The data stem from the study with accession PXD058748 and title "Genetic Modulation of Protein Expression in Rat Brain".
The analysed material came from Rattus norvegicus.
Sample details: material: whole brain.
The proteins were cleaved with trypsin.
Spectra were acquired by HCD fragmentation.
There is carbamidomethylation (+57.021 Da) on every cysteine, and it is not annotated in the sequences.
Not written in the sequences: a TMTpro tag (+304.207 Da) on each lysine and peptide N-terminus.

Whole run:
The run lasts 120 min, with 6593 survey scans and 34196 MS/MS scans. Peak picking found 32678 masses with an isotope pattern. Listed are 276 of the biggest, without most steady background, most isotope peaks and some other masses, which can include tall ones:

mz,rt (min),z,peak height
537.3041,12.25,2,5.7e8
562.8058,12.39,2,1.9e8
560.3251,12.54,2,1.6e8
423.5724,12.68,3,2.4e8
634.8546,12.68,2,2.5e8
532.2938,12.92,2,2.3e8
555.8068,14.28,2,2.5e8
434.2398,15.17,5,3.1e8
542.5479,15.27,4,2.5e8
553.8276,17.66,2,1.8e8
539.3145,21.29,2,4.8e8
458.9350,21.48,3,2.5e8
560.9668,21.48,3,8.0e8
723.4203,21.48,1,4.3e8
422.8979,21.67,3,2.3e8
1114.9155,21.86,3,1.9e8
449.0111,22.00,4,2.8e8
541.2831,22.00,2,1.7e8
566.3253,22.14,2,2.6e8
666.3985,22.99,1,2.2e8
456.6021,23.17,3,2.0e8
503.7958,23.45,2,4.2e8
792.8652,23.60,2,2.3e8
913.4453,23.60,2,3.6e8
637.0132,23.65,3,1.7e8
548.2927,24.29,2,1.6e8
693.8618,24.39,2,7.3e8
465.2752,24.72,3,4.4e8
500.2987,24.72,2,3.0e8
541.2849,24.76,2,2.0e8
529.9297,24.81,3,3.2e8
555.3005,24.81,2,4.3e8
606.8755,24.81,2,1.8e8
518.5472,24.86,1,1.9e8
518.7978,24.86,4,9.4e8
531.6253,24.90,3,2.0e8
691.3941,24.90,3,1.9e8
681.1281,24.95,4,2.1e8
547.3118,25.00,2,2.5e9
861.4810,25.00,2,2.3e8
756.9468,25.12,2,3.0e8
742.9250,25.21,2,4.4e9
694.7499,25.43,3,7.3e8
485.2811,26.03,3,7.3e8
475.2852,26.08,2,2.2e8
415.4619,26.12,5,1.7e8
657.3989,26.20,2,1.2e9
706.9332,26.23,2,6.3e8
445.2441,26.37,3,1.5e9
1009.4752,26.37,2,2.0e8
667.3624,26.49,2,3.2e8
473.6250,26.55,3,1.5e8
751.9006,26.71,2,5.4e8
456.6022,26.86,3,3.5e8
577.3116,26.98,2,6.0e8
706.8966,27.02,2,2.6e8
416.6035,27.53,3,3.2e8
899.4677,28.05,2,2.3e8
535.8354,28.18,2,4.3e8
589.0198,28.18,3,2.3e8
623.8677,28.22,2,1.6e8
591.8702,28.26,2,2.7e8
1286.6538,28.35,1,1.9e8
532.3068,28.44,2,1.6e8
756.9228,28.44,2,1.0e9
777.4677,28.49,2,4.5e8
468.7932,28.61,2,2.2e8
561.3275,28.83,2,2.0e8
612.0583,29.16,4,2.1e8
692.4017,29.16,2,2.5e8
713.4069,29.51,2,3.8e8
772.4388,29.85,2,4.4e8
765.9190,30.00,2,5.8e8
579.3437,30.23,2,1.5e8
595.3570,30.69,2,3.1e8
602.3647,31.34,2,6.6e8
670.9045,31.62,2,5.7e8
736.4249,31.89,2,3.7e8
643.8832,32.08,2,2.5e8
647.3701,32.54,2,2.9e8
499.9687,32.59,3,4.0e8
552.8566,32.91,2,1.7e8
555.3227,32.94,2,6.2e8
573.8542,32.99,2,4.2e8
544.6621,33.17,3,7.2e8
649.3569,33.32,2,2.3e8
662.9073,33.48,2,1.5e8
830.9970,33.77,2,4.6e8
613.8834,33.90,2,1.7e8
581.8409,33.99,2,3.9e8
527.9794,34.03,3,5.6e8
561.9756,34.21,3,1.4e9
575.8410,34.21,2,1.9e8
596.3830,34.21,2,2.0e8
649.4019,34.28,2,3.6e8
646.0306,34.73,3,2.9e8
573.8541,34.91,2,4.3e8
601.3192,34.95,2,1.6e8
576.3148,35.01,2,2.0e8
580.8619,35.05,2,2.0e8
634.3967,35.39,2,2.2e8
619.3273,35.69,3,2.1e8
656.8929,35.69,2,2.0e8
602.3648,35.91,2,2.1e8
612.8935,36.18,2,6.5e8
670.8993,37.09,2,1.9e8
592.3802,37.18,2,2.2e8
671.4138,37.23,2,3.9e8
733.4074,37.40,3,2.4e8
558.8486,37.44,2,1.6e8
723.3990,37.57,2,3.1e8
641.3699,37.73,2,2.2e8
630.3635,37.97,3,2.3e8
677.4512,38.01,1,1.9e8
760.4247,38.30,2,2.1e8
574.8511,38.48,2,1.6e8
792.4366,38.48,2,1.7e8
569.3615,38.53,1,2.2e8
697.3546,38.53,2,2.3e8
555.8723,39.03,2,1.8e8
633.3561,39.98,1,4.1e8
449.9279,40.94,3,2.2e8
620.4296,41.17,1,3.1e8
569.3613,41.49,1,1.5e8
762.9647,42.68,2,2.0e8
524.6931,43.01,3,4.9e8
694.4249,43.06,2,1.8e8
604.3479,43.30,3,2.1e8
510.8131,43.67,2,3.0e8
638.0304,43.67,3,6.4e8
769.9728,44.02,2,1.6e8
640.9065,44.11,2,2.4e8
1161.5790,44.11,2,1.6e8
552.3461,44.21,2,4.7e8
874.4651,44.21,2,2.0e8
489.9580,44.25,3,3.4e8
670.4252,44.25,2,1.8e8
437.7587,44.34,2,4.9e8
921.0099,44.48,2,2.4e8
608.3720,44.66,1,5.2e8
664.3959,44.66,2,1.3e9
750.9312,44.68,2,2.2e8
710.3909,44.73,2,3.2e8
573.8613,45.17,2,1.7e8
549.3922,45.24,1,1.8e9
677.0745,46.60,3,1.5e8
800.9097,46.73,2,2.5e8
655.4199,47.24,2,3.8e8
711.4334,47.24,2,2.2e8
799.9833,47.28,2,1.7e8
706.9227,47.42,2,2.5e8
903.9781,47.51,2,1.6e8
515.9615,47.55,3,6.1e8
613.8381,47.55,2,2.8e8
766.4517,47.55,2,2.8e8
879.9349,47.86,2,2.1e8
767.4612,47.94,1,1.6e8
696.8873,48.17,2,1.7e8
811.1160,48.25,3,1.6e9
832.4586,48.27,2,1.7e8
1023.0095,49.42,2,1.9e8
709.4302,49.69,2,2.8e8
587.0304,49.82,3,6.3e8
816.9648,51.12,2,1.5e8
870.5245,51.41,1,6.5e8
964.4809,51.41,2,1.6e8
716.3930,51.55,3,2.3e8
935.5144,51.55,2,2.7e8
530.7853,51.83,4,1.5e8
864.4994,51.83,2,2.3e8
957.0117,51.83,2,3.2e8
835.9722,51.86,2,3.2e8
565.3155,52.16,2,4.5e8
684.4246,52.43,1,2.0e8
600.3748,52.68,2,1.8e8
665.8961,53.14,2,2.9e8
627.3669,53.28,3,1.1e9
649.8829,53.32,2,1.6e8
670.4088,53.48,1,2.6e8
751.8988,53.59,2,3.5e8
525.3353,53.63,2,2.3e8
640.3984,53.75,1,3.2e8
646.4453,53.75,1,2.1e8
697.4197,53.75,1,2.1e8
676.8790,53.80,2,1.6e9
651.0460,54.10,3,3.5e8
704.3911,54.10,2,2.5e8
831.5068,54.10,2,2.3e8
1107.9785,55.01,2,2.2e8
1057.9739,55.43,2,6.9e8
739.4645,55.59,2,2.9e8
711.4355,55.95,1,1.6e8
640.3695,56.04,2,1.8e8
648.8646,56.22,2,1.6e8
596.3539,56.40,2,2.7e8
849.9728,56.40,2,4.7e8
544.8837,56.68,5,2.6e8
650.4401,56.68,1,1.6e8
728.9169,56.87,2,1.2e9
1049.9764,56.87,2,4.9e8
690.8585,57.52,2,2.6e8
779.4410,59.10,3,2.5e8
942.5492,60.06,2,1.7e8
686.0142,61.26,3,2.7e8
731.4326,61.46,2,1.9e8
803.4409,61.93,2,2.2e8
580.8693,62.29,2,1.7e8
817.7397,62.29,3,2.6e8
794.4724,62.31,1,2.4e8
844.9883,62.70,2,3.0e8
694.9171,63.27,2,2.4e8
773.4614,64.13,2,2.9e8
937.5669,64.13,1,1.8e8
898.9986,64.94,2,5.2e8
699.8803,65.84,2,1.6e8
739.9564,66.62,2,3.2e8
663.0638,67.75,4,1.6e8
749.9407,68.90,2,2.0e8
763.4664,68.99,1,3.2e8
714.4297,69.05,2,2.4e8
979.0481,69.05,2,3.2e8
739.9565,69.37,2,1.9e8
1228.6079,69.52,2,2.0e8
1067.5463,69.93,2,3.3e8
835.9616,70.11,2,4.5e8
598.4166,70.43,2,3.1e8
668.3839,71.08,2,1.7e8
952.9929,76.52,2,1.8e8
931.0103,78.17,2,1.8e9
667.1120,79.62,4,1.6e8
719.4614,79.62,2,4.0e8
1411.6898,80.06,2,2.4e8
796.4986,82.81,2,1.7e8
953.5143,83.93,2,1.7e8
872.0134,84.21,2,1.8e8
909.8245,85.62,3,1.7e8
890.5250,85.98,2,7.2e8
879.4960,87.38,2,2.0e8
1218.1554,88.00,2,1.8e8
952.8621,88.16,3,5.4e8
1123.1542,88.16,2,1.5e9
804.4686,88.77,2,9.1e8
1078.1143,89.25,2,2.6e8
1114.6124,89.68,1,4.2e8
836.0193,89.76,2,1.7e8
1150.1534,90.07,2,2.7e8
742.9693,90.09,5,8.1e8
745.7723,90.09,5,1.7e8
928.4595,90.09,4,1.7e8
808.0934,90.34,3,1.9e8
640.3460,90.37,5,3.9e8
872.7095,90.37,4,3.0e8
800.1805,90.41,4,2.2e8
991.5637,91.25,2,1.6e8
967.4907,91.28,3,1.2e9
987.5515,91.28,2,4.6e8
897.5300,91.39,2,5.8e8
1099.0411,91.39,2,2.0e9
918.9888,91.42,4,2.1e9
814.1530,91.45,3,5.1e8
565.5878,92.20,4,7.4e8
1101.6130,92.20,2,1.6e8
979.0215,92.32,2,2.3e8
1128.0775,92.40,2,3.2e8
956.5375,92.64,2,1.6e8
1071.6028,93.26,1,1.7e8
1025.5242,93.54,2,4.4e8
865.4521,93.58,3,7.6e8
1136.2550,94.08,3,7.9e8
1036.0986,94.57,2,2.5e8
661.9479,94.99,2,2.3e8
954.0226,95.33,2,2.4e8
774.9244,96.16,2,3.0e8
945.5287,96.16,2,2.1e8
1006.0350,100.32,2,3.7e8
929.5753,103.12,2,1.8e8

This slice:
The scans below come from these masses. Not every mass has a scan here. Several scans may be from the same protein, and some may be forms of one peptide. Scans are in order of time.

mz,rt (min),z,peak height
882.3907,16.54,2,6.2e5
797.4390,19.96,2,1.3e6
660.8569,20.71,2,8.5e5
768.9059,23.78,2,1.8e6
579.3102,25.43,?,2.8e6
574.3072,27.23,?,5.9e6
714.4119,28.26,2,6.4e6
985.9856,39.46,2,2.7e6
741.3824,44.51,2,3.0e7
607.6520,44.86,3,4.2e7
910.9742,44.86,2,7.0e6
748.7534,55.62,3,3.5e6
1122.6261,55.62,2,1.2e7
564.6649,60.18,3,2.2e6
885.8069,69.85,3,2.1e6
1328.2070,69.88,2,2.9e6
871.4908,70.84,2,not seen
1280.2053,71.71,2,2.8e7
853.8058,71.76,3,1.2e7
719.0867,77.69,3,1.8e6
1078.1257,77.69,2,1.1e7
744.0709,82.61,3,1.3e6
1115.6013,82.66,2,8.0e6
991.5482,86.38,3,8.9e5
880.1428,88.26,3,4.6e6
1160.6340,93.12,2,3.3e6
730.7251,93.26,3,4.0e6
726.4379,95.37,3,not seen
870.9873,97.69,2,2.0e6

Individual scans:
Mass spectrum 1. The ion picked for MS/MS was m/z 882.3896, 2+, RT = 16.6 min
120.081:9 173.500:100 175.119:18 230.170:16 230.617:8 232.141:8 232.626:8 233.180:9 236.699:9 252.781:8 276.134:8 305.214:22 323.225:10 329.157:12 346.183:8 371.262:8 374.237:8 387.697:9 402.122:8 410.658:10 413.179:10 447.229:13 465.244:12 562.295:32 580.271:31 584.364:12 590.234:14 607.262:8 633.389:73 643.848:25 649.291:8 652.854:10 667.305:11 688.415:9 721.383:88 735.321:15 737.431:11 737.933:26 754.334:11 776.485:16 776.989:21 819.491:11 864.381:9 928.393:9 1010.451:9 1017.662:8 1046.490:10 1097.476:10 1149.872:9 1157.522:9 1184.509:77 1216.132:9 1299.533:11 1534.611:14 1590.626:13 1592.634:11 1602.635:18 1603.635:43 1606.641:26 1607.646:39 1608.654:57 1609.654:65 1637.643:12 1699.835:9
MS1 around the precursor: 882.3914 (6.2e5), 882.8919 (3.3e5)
Rank 1: CDSSQFQCTNGR, confident
Source protein: Very low-density lipoprotein receptor (Vldlr, P98166)
Matched peaks:
175.119 → y1
232.141 → y2
346.183 → y3
447.229 → y4
607.262 → y5
735.321 → y6
1010.451 → y8
1097.476 → y9
1184.509 → y10
1299.533 → y11
465.244 → b1
580.271 → b2
667.305 → b3
754.334 → b4
1157.522 → b7
329.157 → y3-17
590.234 → y5-17
649.291 → b3-18
864.381 → b5-18
120.081 → F immonium
305.214 → cleaved tag

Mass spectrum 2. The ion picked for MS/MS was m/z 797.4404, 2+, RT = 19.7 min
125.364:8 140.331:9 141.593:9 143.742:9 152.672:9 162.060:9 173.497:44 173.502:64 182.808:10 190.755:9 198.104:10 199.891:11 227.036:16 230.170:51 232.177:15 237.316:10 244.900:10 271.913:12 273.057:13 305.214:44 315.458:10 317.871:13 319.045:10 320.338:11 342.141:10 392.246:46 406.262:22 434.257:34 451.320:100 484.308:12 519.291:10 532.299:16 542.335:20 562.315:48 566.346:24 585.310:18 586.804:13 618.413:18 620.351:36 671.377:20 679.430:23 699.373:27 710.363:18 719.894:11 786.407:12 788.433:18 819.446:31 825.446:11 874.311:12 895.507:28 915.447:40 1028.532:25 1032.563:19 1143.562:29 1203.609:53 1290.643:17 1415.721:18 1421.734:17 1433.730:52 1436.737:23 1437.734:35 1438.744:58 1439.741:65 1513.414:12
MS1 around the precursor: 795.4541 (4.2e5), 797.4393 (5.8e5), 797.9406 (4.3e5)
Rank 1: EQHSELDK, confident
Source protein: Peripherin (Prph, P21807)
Matched peaks:
451.320 → y1
566.346 → y2
679.430 → y3
895.507 → y5
1032.563 → y6
434.257 → b1
562.315 → b2
699.373 → b3
786.407 → b4
915.447 → b5
1028.532 → b6
1143.562 → b7
406.262 → a1
671.377 → a3
788.433 → p-18^2+
305.214 → cleaved tag

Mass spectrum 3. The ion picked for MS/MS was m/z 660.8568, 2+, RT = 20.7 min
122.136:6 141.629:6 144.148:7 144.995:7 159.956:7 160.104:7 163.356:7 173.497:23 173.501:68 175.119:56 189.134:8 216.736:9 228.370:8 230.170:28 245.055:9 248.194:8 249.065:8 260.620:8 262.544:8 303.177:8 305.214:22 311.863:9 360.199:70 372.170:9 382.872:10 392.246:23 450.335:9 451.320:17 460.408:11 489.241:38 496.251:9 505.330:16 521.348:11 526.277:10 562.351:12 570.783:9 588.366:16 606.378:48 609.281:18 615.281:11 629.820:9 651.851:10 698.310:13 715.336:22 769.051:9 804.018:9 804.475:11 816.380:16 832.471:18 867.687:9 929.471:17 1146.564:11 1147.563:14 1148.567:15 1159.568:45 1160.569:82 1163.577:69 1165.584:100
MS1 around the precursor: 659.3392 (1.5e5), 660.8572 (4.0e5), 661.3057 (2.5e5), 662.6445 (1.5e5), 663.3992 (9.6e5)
Rank 1: SLTPEEGQR, confident
Source protein: Signal transducer and activator of transcription (Stat2, Q5XI26)
Matched peaks:
175.119 → y1
303.177 → y2
360.199 → y3
489.241 → y4
715.336 → y6
816.380 → y7
929.471 → y8
392.246 → b1
505.330 → b2
606.378 → b3
832.471 → b5
698.310 → y6-17
588.366 → b3-18
804.475 → a5
651.851 → p-18^2+
305.214 → cleaved tag

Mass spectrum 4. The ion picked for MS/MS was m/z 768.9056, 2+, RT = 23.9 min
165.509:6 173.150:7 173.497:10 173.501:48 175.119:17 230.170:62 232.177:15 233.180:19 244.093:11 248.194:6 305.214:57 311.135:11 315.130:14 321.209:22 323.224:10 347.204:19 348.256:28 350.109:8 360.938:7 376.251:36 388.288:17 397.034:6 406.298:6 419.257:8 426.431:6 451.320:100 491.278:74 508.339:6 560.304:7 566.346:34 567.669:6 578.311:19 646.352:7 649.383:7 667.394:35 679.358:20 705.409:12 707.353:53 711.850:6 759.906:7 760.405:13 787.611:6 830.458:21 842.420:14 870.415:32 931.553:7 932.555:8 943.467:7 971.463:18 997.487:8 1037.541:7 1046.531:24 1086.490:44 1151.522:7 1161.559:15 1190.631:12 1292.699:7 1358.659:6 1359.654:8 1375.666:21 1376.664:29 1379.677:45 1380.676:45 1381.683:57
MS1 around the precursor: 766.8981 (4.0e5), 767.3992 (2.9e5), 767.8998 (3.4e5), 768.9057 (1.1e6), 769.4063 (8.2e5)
Rank 1: ADSEYTDK, confident
Source protein: receptor protein-tyrosine kinase (Ephb2, F1MAJ0)
Matched peaks:
451.320 → y1
566.346 → y2
667.394 → y3
830.458 → y4
1046.531 → y6
1161.559 → y7
376.251 → b1
491.278 → b2
578.311 → b3
707.353 → b4
870.415 → b5
971.463 → b6
1086.490 → b7
649.383 → y3-18
560.304 → b3-18
348.256 → a1
679.358 → a4
842.420 → a5
943.467 → a6
759.906 → p-18^2+
305.214 → cleaved tag
760.405 → p-18^2+ 13C

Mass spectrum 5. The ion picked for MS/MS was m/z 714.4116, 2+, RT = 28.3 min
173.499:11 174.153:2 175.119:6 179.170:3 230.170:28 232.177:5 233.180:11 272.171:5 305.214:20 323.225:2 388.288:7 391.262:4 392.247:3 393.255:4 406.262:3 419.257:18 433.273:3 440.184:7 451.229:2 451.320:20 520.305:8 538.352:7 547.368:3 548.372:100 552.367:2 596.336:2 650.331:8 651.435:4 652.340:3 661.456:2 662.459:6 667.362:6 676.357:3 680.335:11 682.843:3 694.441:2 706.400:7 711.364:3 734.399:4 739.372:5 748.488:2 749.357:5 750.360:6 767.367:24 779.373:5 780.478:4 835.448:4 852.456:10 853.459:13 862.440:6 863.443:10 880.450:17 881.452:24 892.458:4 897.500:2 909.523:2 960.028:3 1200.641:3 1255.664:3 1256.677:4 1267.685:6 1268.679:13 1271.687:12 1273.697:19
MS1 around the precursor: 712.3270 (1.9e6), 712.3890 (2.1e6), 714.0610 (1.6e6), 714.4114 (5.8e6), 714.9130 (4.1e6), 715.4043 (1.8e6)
Rank 1: NTCSIPK, confident
Source protein: Phosphodiesterase (Pde8b, A0A8I5ZTX5)
Matched peaks:
451.320 → y1
548.372 → y2
661.456 → y3
748.488 → y4
419.257 → b1
520.305 → b2
680.335 → b3
767.367 → b4
880.450 → b5
749.357 → b4-18
862.440 → b5-18
391.262 → a1
652.340 → a3
739.372 → a4
852.456 → a5
305.214 → cleaved tag

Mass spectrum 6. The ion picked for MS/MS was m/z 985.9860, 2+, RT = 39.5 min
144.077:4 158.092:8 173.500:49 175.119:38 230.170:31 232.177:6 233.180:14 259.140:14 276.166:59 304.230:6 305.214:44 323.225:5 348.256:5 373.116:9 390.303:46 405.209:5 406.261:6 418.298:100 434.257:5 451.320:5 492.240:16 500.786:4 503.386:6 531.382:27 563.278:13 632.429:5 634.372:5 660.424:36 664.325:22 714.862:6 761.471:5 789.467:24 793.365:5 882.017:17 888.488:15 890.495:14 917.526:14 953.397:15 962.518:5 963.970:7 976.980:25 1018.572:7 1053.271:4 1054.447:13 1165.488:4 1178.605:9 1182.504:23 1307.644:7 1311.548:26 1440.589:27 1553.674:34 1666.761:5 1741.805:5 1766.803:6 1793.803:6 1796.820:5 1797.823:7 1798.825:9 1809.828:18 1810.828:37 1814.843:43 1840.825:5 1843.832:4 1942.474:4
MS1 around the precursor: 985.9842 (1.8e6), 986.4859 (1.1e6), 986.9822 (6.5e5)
Rank 1: LLEEQTCETASETR, confident
Source protein: A-kinase anchor protein 8 (Akap8, Q63014)
Matched peaks:
175.119 → y1
276.166 → y2
405.209 → y3
492.240 → y4
563.278 → y5
664.325 → y6
793.365 → y7
953.397 → y8
1054.447 → y9
1182.504 → y10
1311.548 → y11
1440.589 → y12
1553.674 → y13
418.298 → b1
531.382 → b2
660.424 → b3
789.467 → b4
917.526 → b5
1018.572 → b6
1178.605 → b7
1307.644 → b8
158.092 → y1-17
259.140 → y2-17
1165.488 → y10-17
390.303 → a1
503.386 → a2
632.429 → a3
761.471 → a4
976.980 → p-18^2+
305.214 → cleaved tag

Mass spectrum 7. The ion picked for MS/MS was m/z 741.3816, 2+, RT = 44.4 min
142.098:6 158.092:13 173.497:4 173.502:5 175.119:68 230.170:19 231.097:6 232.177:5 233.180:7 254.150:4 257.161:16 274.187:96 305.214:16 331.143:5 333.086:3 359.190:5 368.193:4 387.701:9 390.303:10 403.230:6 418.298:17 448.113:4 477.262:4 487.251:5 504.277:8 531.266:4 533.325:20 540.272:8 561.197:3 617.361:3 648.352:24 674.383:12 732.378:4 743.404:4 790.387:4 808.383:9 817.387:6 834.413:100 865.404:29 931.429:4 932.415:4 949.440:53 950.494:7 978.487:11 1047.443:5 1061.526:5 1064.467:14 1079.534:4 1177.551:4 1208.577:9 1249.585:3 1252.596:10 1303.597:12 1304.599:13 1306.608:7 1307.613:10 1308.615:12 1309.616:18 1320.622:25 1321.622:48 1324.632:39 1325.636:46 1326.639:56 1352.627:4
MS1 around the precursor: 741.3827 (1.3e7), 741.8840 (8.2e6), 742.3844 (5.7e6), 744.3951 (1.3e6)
Rank 1: LDDCGLTEVR, confident
Source protein: Ribonuclease inhibitor (Rnh1, P29315)
Matched peaks:
175.119 → y1
274.187 → y2
403.230 → y3
504.277 → y4
617.361 → y5
674.383 → y6
834.413 → y7
949.440 → y8
1064.467 → y9
418.298 → b1
533.325 → b2
648.352 → b3
808.383 → b4
865.404 → b5
978.487 → b6
1079.534 → b7
1208.577 → b8
158.092 → y1-17
257.161 → y2-17
487.251 → y4-17
817.387 → y7-17
931.429 → y8-18
932.415 → y8-17
1047.443 → y9-17
1061.526 → b7-18
390.303 → a1
950.494 → a6
732.378 → p-18^2+
231.097 → int TE
331.143 → int CGL
333.086 → int DCG
448.113 → int DDCG
305.214 → cleaved tag

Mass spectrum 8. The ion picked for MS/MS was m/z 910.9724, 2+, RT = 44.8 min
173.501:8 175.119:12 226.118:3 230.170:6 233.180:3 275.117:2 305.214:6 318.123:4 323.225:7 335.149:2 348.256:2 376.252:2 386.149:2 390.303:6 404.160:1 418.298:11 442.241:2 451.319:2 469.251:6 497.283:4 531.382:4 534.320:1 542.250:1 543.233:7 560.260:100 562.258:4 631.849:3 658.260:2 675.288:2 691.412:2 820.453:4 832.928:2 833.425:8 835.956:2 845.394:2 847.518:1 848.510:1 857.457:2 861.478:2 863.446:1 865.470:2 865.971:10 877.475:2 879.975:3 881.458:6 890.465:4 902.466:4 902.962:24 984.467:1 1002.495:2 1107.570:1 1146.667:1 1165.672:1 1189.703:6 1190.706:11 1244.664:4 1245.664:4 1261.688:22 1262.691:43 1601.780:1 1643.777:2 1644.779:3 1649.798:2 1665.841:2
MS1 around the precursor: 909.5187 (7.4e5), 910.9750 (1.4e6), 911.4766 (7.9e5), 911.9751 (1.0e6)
Rank 1: LLCEGLRDPQCR, confident
Source protein: Ribonuclease inhibitor (Rnh1, P29315)
Matched peaks:
175.119 → y1
335.149 → y2
560.260 → y4
675.288 → y5
418.298 → b1
531.382 → b2
691.412 → b3
820.453 → b4
877.475 → b5
1146.667 → b7
1261.688 → b8
318.123 → y2-17
542.250 → y4-18
543.233 → y4-17
658.260 → y5-17
984.467 → y8-17
1244.664 → b8-17
390.303 → a1
902.466 → p-17^2+
226.118 → int PQ
386.149 → int PQC
442.241 → int GLRD
305.214 → cleaved tag
1245.664 → b8-17 13C

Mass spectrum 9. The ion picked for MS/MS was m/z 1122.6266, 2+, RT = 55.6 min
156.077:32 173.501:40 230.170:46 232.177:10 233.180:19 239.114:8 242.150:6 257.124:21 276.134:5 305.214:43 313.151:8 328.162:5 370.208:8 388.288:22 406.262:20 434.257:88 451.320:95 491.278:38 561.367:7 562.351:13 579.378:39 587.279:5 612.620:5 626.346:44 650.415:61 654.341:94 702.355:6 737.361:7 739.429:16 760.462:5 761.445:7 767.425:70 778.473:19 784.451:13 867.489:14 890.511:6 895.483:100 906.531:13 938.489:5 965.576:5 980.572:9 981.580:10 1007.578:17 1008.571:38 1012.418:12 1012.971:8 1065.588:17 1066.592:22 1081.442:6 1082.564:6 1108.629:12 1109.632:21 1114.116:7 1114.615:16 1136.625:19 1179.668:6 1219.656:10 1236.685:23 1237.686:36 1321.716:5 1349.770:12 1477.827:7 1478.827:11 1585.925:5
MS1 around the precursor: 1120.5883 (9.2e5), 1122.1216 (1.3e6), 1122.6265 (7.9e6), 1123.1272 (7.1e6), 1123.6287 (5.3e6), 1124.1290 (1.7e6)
Rank 1: EGYLQIGATTQQAQK, confident
Source protein: Carboxylesterase 1C (Ces1c, P10959) (or a close relative)
Matched peaks:
451.320 → y1
579.378 → y2
650.415 → y3
778.473 → y4
906.531 → y5
1007.578 → y6
1108.629 → y7
1179.668 → y8
1236.685 → y9
1349.770 → y10
1477.827 → y11
434.257 → b1
491.278 → b2
654.341 → b3
767.425 → b4
895.483 → b5
1008.571 → b6
1065.588 → b7
1136.625 → b8
561.367 → y2-18
562.351 → y2-17
760.462 → y4-18
761.445 → y4-17
1219.656 → b9-18
406.262 → a1
626.346 → a3
739.429 → a4
867.489 → a5
980.572 → a6
1114.116 → p-17^2+
242.150 → int LQ
257.124 → int QQ
328.162 → int QQA
370.208 → int QIGA
305.214 → cleaved tag
981.580 → a6 13C
1066.592 → b7 13C
1114.615 → p-17^2+ 13C
1478.827 → y11 13C

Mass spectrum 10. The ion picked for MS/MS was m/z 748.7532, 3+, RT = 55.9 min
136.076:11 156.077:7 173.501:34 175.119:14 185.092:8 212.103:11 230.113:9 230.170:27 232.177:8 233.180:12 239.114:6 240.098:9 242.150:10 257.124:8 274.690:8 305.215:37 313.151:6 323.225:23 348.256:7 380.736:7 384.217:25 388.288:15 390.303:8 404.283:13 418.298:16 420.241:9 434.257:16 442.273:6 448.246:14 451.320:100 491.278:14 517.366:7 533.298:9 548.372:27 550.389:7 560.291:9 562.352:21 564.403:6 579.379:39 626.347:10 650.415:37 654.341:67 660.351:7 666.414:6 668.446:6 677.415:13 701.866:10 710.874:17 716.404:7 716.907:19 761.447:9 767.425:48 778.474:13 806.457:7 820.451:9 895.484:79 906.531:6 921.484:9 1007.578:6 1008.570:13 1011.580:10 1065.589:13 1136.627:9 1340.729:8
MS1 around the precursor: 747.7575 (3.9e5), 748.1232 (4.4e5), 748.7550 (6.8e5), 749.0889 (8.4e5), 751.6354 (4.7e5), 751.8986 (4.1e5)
The same neutral mass as scan 9, in a different charge state and at about the same time. The peaks in common include scan 9's b7, b8, y1, y2, y3, y4, y5 and y6.
Rank 1: EGYLQIGATTQQAQK, confident
Source protein: Carboxylesterase 1C (Ces1c, P10959) (or a close relative)
Matched peaks:
451.320 → y1
579.379 → y2
650.415 → y3
778.474 → y4
906.531 → y5
1007.578 → y6
434.257 → b1
491.278 → b2
654.341 → b3
767.425 → b4
895.484 → b5
1008.570 → b6
1065.589 → b7
1136.627 → b8
562.352 → y2-17
761.447 → y4-17
626.347 → a3
212.103 → int TQ-18
230.113 → int TQ
242.150 → int LQ
257.124 → int QQ
136.076 → Y immonium
305.215 → cleaved tag

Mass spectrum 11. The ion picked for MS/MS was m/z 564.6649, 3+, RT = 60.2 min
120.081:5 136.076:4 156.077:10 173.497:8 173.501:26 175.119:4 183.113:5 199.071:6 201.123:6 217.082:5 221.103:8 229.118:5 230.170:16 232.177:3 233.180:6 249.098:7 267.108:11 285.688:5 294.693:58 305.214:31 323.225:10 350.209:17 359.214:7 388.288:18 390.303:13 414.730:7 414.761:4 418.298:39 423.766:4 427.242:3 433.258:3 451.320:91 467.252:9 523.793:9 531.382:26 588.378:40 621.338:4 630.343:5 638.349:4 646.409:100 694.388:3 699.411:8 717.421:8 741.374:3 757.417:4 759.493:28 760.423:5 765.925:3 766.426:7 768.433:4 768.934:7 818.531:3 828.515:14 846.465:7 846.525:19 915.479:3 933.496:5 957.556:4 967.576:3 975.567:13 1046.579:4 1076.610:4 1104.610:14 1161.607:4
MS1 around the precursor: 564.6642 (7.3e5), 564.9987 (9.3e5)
Rank 1: LLDLSEEHK, confident
Source protein: COMM domain containing 2 (Predicted), isoform CRA_c (Commd2, A6JVG7)
Matched peaks:
451.320 → y1
588.378 → y2
294.693 → y2^2+
717.421 → y3
359.214 → y3^2+
846.465 → y4
933.496 → y5
467.252 → y5^2+
1046.579 → y6
523.793 → y6^2+
1161.607 → y7
418.298 → b1
531.382 → b2
646.409 → b3
759.493 → b4
846.525 → b5
975.567 → b6
1104.610 → b7
621.338 → b8^2+
699.411 → y3-18
350.209 → y3-18^2+
414.730 → y4-18^2+
915.479 → y5-18
828.515 → b5-18
957.556 → b6-18
390.303 → a1
818.531 → a5
1076.610 → a7
183.113 → int LS-18
199.071 → int SE-18
201.123 → int LS
217.082 → int SE
229.118 → int LD
249.098 → int EH-18
267.108 → int EH
305.214 → cleaved tag

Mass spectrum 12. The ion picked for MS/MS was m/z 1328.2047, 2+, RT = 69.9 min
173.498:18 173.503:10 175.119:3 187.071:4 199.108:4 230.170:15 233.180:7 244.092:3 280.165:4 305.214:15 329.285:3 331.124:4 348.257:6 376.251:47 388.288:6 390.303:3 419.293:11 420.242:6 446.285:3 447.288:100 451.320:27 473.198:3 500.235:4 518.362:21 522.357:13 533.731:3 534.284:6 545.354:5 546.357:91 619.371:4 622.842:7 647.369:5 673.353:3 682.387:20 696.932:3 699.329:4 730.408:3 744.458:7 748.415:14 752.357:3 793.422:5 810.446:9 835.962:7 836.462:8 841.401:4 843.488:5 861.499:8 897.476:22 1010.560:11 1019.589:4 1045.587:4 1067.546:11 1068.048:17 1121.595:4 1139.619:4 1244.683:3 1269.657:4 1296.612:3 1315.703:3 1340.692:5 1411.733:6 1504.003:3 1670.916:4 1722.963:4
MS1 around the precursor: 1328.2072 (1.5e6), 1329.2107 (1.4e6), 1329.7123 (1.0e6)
Rank 1: AAVPTVSDQAAAMQLSQCAK, confident
Source protein: Talin 2 (Tln2, D3ZA84)
Matched peaks:
451.320 → y1
522.357 → y2
682.387 → y3
810.446 → y4
897.476 → y5
1010.560 → y6
1269.657 → y8
1340.692 → y9
1411.733 → y10
376.251 → b1
447.288 → b2
546.357 → b3
744.458 → b5
1045.587 → b8
1244.683 → b10
793.422 → y4-17
1121.595 → y7-17
348.257 → a1
419.293 → a2
518.362 → a3
199.108 → int PT
244.092 → int DQ
331.124 → int SDQ
500.235 → int PTVSD
305.214 → cleaved tag

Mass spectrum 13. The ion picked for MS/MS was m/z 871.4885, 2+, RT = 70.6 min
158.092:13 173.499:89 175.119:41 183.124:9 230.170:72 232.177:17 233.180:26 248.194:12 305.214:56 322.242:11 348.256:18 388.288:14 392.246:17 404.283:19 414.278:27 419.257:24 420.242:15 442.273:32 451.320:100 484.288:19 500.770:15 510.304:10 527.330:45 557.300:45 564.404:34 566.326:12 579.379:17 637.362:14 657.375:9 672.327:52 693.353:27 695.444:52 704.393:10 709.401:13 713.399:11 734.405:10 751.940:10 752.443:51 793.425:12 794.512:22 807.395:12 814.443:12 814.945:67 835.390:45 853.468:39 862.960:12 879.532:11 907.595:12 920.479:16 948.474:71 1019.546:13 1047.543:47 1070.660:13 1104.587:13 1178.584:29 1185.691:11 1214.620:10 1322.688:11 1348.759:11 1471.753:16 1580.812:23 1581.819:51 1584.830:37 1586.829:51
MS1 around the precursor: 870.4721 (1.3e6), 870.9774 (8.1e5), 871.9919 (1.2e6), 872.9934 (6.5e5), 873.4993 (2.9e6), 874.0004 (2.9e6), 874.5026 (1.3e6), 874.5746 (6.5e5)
Rank 1: HDDYLVMLK, fairly confident
Source protein: RNA transcription, translation and transport factor protein (Rtraf, Q6QI16)
Matched peaks:
451.320 → y1
564.404 → y2
695.444 → y3
794.512 → y4
907.595 → y5
1070.660 → y6
1185.691 → y7
442.273 → b1
557.300 → b2
672.327 → b3
835.390 → b4
948.474 → b5
1047.543 → b6
1178.584 → b7
414.278 → a1
807.395 → a4
920.479 → a5
1019.546 → a6
305.214 → cleaved tag

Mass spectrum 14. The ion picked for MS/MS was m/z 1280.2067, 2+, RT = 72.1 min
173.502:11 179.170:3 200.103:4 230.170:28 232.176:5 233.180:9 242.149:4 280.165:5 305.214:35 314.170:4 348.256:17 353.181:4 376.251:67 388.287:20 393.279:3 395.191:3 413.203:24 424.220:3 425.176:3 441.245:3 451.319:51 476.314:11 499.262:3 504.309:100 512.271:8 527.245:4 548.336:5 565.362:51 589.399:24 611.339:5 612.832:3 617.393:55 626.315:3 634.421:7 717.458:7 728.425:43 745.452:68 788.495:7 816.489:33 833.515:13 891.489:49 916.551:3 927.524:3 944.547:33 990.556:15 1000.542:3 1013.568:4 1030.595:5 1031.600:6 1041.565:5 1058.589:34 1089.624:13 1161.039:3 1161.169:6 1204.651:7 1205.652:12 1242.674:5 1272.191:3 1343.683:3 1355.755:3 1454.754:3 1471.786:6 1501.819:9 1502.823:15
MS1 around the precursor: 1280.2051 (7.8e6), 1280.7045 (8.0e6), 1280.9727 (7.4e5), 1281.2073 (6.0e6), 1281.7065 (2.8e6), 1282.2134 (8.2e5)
Rank 1: AQIQAQNPSIDVVYYNK, confident
Source protein: Sidoreflexin (Sfxn3, A0A8I5ZY86)
Matched peaks:
451.319 → y1
565.362 → y2
728.425 → y3
891.489 → y4
990.556 → y5
1089.624 → y6
1204.651 → y7
1501.819 → y10
376.251 → b1
504.309 → b2
617.393 → b3
745.452 → b4
816.489 → b5
944.547 → b6
1058.589 → b7
1242.674 → b9
1355.755 → b10
548.336 → y2-17
927.524 → b6-17
1041.565 → b7-17
348.256 → a1
476.314 → a2
589.399 → a3
717.458 → a4
788.495 → a5
916.551 → a6
1030.595 → a7
200.103 → int QA
242.149 → int QI
314.170 → int DVV
413.203 → int PSID
441.245 → int QIQA
512.271 → int PSIDV
611.339 → int PSIDVV
305.214 → cleaved tag
1031.600 → a7 13C
1502.823 → y10 13C

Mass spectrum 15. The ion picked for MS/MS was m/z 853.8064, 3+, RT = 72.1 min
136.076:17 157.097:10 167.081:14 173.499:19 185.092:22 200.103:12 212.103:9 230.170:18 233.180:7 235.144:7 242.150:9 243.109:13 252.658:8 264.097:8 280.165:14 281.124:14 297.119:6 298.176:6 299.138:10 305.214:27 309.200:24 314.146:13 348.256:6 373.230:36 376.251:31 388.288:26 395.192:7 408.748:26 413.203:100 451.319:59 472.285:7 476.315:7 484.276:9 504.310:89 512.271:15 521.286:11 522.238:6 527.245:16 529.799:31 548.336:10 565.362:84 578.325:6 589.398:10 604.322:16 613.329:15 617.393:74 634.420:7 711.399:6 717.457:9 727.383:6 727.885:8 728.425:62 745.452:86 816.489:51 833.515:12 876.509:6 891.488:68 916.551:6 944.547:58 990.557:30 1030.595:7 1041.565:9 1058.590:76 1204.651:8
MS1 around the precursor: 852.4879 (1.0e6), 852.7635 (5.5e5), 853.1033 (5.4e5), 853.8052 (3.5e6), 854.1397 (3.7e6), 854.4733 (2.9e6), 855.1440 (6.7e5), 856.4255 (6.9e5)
The same neutral mass as scan 14, in a different charge state and at about the same time. The peaks in common include that scan's b6, b7, y1, y2, y3, y4, y5 and y7.
Rank 1: AQIQAQNPSIDVVYYNK, confident
Source protein: Sidoreflexin (Sfxn3, A0A8I5ZY86)
Matched peaks:
451.319 → y1
565.362 → y2
728.425 → y3
891.488 → y4
990.557 → y5
1204.651 → y7
376.251 → b1
504.310 → b2
617.393 → b3
745.452 → b4
816.489 → b5
944.547 → b6
1058.590 → b7
548.336 → y2-17
711.399 → y3-17
1041.565 → b7-17
348.256 → a1
476.315 → a2
589.398 → a3
717.457 → a4
916.551 → a6
1030.595 → a7
157.097 → int PS-28
167.081 → int PS-18
185.092 → int PS
200.103 → int QA
212.103 → int NP
242.150 → int QI
243.109 → int QN
280.165 → int PSI-18
298.176 → int PSI
314.146 → int AQN
413.203 → int PSID
512.271 → int PSIDV
136.076 → Y immonium
305.214 → cleaved tag

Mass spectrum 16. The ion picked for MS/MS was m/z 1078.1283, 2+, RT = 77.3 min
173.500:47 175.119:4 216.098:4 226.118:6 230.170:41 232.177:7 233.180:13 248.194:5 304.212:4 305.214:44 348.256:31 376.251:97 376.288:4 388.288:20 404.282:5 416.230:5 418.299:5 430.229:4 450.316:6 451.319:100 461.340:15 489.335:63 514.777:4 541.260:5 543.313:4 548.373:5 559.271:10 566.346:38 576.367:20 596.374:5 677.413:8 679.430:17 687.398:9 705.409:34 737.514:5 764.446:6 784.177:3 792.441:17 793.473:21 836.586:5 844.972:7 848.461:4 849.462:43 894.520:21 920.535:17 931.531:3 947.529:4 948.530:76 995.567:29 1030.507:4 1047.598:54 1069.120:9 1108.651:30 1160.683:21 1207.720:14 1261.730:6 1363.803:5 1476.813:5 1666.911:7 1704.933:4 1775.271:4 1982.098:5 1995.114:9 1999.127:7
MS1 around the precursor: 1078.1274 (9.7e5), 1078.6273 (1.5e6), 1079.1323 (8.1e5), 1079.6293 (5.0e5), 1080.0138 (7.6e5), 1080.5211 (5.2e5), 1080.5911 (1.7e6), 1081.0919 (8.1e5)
Rank 1: AISESGVVLTTNLDK, confident
Source protein: Carboxylesterase 1C (Ces1c, P10959)
Matched peaks:
451.319 → y1
566.346 → y2
679.430 → y3
793.473 → y4
894.520 → y5
995.567 → y6
1108.651 → y7
1207.720 → y8
1363.803 → y10
1666.911 → y13
376.251 → b1
489.335 → b2
576.367 → b3
705.409 → b4
792.441 → b5
849.462 → b6
948.530 → b7
1047.598 → b8
1160.683 → b9
1261.730 → b10
1476.813 → b12
1704.933 → b14
687.398 → b4-18
348.256 → a1
461.340 → a2
548.373 → a3
677.413 → a4
764.446 → a5
920.535 → a7
1069.120 → p-18^2+
216.098 → int TN
430.229 → int LTTN
305.214 → cleaved tag

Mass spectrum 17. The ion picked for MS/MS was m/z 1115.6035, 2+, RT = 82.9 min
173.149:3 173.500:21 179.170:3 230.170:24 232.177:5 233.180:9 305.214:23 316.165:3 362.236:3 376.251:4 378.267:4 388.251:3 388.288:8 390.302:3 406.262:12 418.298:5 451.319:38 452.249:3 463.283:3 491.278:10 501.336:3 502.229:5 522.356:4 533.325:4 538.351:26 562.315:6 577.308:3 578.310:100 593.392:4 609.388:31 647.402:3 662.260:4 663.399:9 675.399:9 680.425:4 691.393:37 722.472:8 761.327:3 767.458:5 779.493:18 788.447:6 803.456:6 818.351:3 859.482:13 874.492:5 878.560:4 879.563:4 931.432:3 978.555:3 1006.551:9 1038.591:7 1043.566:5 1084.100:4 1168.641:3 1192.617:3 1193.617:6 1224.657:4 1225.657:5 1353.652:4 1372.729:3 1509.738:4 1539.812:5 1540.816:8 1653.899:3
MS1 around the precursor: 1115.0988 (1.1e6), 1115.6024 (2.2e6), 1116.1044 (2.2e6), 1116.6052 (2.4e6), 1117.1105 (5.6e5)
Rank 1: TGDLPAFGECVGIASK, confident
Source protein: Talin 2 (Tln2, D3ZA84)
Matched peaks:
451.319 → y1
538.351 → y2
609.388 → y3
722.472 → y4
779.493 → y5
878.560 → y6
1038.591 → y7
1224.657 → y9
1539.812 → y12
406.262 → b1
463.283 → b2
578.310 → b3
691.393 → b4
788.447 → b5
859.482 → b6
1006.551 → b7
1192.617 → b9
378.267 → a1
663.399 → a4
978.555 → a7
316.165 → int PAF
502.229 → int PAFGE
662.260 → int PAFGEC
305.214 → cleaved tag
879.563 → y6 13C
1225.657 → y9 13C
1540.816 → y12 13C

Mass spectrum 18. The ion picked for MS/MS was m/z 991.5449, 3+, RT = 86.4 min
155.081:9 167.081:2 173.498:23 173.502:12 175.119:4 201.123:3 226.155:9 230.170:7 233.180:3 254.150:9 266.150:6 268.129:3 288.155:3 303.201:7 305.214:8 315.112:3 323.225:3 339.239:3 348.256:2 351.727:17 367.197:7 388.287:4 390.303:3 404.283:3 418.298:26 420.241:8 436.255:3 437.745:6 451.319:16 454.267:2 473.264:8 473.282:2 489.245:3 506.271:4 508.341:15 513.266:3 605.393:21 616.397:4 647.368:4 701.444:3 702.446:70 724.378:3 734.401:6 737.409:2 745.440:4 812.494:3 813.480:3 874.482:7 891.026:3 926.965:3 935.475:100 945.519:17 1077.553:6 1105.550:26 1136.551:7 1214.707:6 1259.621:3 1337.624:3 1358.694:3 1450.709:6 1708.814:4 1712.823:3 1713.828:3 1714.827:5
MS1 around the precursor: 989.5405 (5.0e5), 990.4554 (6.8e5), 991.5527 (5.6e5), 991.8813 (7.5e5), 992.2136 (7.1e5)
Rank 1: LPTEEACPGVLSVTPSVTQPPGK, confident
Source protein: A-kinase anchor protein 1, mitochondrial (Akap1, O88884)
Matched peaks:
451.319 → y1
508.341 → y2
605.393 → y3
303.201 → y3^2+
702.446 → y4
351.727 → y4^2+
1214.707 → y9
418.298 → b1
616.397 → b3
745.440 → b4
874.482 → b5
945.519 → b6
1105.550 → b7
1259.621 → b9
1358.694 → b10
813.480 → y5-17
390.303 → a1
1077.553 → a7
155.081 → int PG
201.123 → int LS
254.150 → int PGV
288.155 → int SVT
315.112 → int CPG
454.267 → int PGVLS
513.266 → int PSVTQ
305.214 → cleaved tag

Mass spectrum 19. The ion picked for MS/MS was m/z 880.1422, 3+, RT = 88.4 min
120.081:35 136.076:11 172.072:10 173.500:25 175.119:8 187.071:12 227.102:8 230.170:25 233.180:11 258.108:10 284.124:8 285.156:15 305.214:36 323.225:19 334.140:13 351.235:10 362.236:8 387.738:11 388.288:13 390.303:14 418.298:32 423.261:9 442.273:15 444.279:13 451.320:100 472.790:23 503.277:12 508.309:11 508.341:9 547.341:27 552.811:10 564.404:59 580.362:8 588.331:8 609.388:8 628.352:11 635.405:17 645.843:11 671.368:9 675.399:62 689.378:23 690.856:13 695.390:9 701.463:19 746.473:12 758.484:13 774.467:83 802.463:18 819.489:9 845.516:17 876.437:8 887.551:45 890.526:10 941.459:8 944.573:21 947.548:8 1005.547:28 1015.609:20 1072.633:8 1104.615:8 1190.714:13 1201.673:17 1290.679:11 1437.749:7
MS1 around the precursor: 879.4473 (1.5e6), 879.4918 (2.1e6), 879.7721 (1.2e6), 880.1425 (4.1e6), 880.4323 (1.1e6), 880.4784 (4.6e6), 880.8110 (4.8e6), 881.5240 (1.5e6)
Rank 1: IEQVIGAGEFGEVCSGHLK, confident
Source protein: receptor protein-tyrosine kinase (Ephb2, F1MAJ0)
Matched peaks:
451.320 → y1
564.404 → y2
701.463 → y3
351.235 → y3^2+
758.484 → y4
845.516 → y5
423.261 → y5^2+
1005.547 → y6
503.277 → y6^2+
1104.615 → y7
552.811 → y7^2+
1290.679 → y9
645.843 → y9^2+
1437.749 → y10
876.437 → y14^2+
418.298 → b1
547.341 → b2
675.399 → b3
774.467 → b4
887.551 → b5
944.573 → b6
1015.609 → b7
1072.633 → b8
1201.673 → b9
390.303 → a1
746.473 → a4
187.071 → int GE
258.108 → int EQ
334.140 → int GEF
120.081 → F immonium
305.214 → cleaved tag
Likely co-fragmented peptide: GPETLFAGYNLNDNEWHTVR, 3+, precursor 879.77. Ions: y1 175.119, b3 588.331, b4 689.378, b5 802.463, y7 941.459

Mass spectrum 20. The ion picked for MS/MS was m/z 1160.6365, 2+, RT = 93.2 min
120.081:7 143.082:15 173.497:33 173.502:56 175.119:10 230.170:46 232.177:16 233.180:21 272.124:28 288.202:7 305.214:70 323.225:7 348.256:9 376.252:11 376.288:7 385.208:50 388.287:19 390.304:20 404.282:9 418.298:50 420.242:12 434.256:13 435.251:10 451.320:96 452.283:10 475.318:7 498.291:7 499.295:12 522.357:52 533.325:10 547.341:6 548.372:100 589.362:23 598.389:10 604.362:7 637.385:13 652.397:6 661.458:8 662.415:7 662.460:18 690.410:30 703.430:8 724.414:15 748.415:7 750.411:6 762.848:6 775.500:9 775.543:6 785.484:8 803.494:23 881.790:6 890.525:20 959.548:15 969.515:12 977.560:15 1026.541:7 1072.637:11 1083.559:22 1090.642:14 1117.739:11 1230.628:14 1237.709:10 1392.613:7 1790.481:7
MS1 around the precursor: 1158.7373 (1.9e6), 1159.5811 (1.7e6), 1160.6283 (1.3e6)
Rank 1: LGNTISSLFGGGTSSDAK, confident
Source protein: Hypoxia up-regulated protein 1 (Hyou1, Q63617)
Matched peaks:
451.320 → y1
522.357 → y2
637.385 → y3
724.414 → y4
969.515 → y7
1026.541 → y8
1083.559 → y9
1230.628 → y10
418.298 → b1
475.318 → b2
589.362 → b3
690.410 → b4
803.494 → b5
890.525 → b6
977.560 → b7
1090.642 → b8
1237.709 → b9
785.484 → b5-18
959.548 → b7-18
1072.637 → b8-18
390.304 → a1
662.415 → a4
775.500 → a5
120.081 → F immonium
305.214 → cleaved tag

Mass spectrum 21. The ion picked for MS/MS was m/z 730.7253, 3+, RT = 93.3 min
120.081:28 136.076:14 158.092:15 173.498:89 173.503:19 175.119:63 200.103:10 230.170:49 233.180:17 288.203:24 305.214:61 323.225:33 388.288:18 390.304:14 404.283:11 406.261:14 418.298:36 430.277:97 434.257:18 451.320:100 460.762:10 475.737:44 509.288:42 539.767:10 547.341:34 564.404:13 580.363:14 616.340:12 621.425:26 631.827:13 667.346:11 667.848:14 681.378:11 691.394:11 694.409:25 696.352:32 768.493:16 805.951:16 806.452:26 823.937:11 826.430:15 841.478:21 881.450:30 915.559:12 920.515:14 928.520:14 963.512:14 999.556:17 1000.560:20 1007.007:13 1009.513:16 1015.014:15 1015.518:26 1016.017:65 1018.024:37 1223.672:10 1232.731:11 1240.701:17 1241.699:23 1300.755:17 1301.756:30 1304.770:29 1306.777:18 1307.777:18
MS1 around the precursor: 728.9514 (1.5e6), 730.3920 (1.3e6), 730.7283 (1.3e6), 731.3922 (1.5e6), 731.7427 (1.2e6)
Rank 1: CDRVDQLAAQLADLAAR, confident
Source protein: Vinculin (Vcl, P85972)
Matched peaks:
175.119 → y1
430.277 → y4
616.340 → y6
928.520 → y9
999.556 → y10
1240.701 → y12
805.951 → y15^2+
475.737 → b5^2+
539.767 → b6^2+
631.827 → b8^2+
667.346 → b9^2+
158.092 → y1-17
1223.672 → y12-17
305.214 → cleaved tag
667.848 → b9^2+ 13C
806.452 → y15^2+ 13C
1000.560 → y10 13C
1241.699 → y12 13C

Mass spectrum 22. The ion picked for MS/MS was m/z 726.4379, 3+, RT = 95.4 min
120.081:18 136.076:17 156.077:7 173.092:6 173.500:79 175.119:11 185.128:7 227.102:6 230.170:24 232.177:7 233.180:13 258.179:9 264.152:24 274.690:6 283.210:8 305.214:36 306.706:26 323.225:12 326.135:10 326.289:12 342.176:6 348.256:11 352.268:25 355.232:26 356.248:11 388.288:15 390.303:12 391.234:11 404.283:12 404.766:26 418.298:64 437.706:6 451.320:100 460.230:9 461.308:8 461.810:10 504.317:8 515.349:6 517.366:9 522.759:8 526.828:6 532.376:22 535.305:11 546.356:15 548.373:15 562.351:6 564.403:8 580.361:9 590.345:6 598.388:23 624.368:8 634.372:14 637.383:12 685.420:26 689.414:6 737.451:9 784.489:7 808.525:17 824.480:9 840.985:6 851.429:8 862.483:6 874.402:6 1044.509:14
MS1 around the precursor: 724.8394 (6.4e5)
Rank 1: IPPPVIMVQNVSFK, confident
Source protein: ATP binding cassette subfamily F member 2 (Abcf2, A0A096MIV5)
Matched peaks:
451.320 → y1
598.388 → y2
685.420 → y3
784.489 → y4
418.298 → b1
515.349 → b2
808.525 → b5
390.303 → a1
342.176 → int VQN
391.234 → int PPPV
504.317 → int PPPVI
120.081 → F immonium
305.214 → cleaved tag

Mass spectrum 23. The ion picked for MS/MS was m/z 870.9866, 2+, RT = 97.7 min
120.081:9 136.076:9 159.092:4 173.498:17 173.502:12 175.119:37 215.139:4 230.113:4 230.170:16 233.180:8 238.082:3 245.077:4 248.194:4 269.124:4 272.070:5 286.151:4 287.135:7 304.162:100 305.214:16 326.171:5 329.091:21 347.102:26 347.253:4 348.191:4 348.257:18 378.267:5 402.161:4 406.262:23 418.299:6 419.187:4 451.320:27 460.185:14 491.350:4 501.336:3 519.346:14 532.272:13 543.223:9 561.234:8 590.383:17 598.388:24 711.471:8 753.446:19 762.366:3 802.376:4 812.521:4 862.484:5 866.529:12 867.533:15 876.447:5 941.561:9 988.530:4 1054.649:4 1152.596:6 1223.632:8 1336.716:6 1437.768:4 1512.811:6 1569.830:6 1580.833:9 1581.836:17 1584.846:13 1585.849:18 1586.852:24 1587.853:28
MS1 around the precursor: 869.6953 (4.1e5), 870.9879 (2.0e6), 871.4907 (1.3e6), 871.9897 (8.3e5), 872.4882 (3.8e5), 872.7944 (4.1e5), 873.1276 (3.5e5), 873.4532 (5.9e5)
Rank 1: TLAYIITELDER, confident
Source protein: V-type proton ATPase subunit D (Atp6v1d, A0A8I6A161)
Matched peaks:
175.119 → y1
304.162 → y2
419.187 → y3
532.272 → y4
762.366 → y6
988.530 → y8
406.262 → b1
519.346 → b2
590.383 → b3
753.446 → b4
866.529 → b5
286.151 → y2-18
287.135 → y2-17
402.161 → y3-17
501.336 → b2-18
378.267 → a1
491.350 → a2
348.191 → int LAY
136.076 → Y immonium
305.214 → cleaved tag

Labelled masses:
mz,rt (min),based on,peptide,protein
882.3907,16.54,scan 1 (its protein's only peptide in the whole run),CDSSQFQCTNGR,Vldlr (rests on one peptide)
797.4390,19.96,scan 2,EQHSELDK,Prph
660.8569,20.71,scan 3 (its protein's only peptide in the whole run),SLTPEEGQR,Stat2 (rests on one peptide)
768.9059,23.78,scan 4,ADSEYTDK,Ephb2
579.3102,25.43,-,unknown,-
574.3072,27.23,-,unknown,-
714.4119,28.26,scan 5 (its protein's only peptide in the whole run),NTCSIPK,Pde8b (rests on one peptide)
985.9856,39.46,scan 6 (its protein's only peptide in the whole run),LLEEQTCETASETR,Akap8 (rests on one peptide)
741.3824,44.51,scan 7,LDDCGLTEVR,Rnh1
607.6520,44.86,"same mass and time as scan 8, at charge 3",LLCEGLRDPQCR,Rnh1
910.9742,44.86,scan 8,LLCEGLRDPQCR,Rnh1
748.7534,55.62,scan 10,EGYLQIGATTQQAQK,Ces1c (or a close relative)
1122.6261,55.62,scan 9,EGYLQIGATTQQAQK,Ces1c (or a close relative)
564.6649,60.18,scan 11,LLDLSEEHK,Commd2
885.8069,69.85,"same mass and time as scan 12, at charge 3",AAVPTVSDQAAAMQLSQCAK,Tln2
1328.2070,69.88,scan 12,AAVPTVSDQAAAMQLSQCAK,Tln2
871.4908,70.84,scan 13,HDDYLVMLK,Rtraf
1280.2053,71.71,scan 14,AQIQAQNPSIDVVYYNK,Sfxn3
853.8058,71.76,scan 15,AQIQAQNPSIDVVYYNK,Sfxn3
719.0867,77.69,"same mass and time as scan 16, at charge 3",AISESGVVLTTNLDK,Ces1c
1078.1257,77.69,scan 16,AISESGVVLTTNLDK,Ces1c
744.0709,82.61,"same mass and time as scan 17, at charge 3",TGDLPAFGECVGIASK,Tln2
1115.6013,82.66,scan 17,TGDLPAFGECVGIASK,Tln2
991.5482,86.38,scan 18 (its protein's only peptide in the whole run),LPTEEACPGVLSVTPSVTQPPGK,Akap1 (rests on one peptide)
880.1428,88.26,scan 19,IEQVIGAGEFGEVCSGHLK,Ephb2
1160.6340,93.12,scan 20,LGNTISSLFGGGTSSDAK,Hyou1
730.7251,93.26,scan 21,CDRVDQLAAQLADLAAR,Vcl
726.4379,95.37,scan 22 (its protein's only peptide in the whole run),IPPPVIMVQNVSFK,Abcf2 (rests on one peptide)
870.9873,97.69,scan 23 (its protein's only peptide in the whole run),TLAYIITELDER,Atp6v1d (rests on one peptide)

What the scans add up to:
- Scans 4 and 19: 2 peptides of receptor protein-tyrosine kinase (Ephb2, F1MAJ0). These scans cover residues 687-694 and 737-755 of its 1100 residues.
- Scans 7 and 8: 2 peptides of Ribonuclease inhibitor (Rnh1, P29315). These scans cover residues 30-39 and 127-138 of its 456 residues.
- Scans 9, 10 and 16: 2 peptides of Carboxylesterase 1C (Ces1c, P10959). These scans cover residues 243-257 and 509-523 of its 549 residues. 1 of the peptides could also come from a close relative.
- Scans 12 and 17: 2 peptides of Talin 2 (Tln2, D3ZA84). These scans cover residues 1010-1029 and 1420-1435 of its 2559 residues.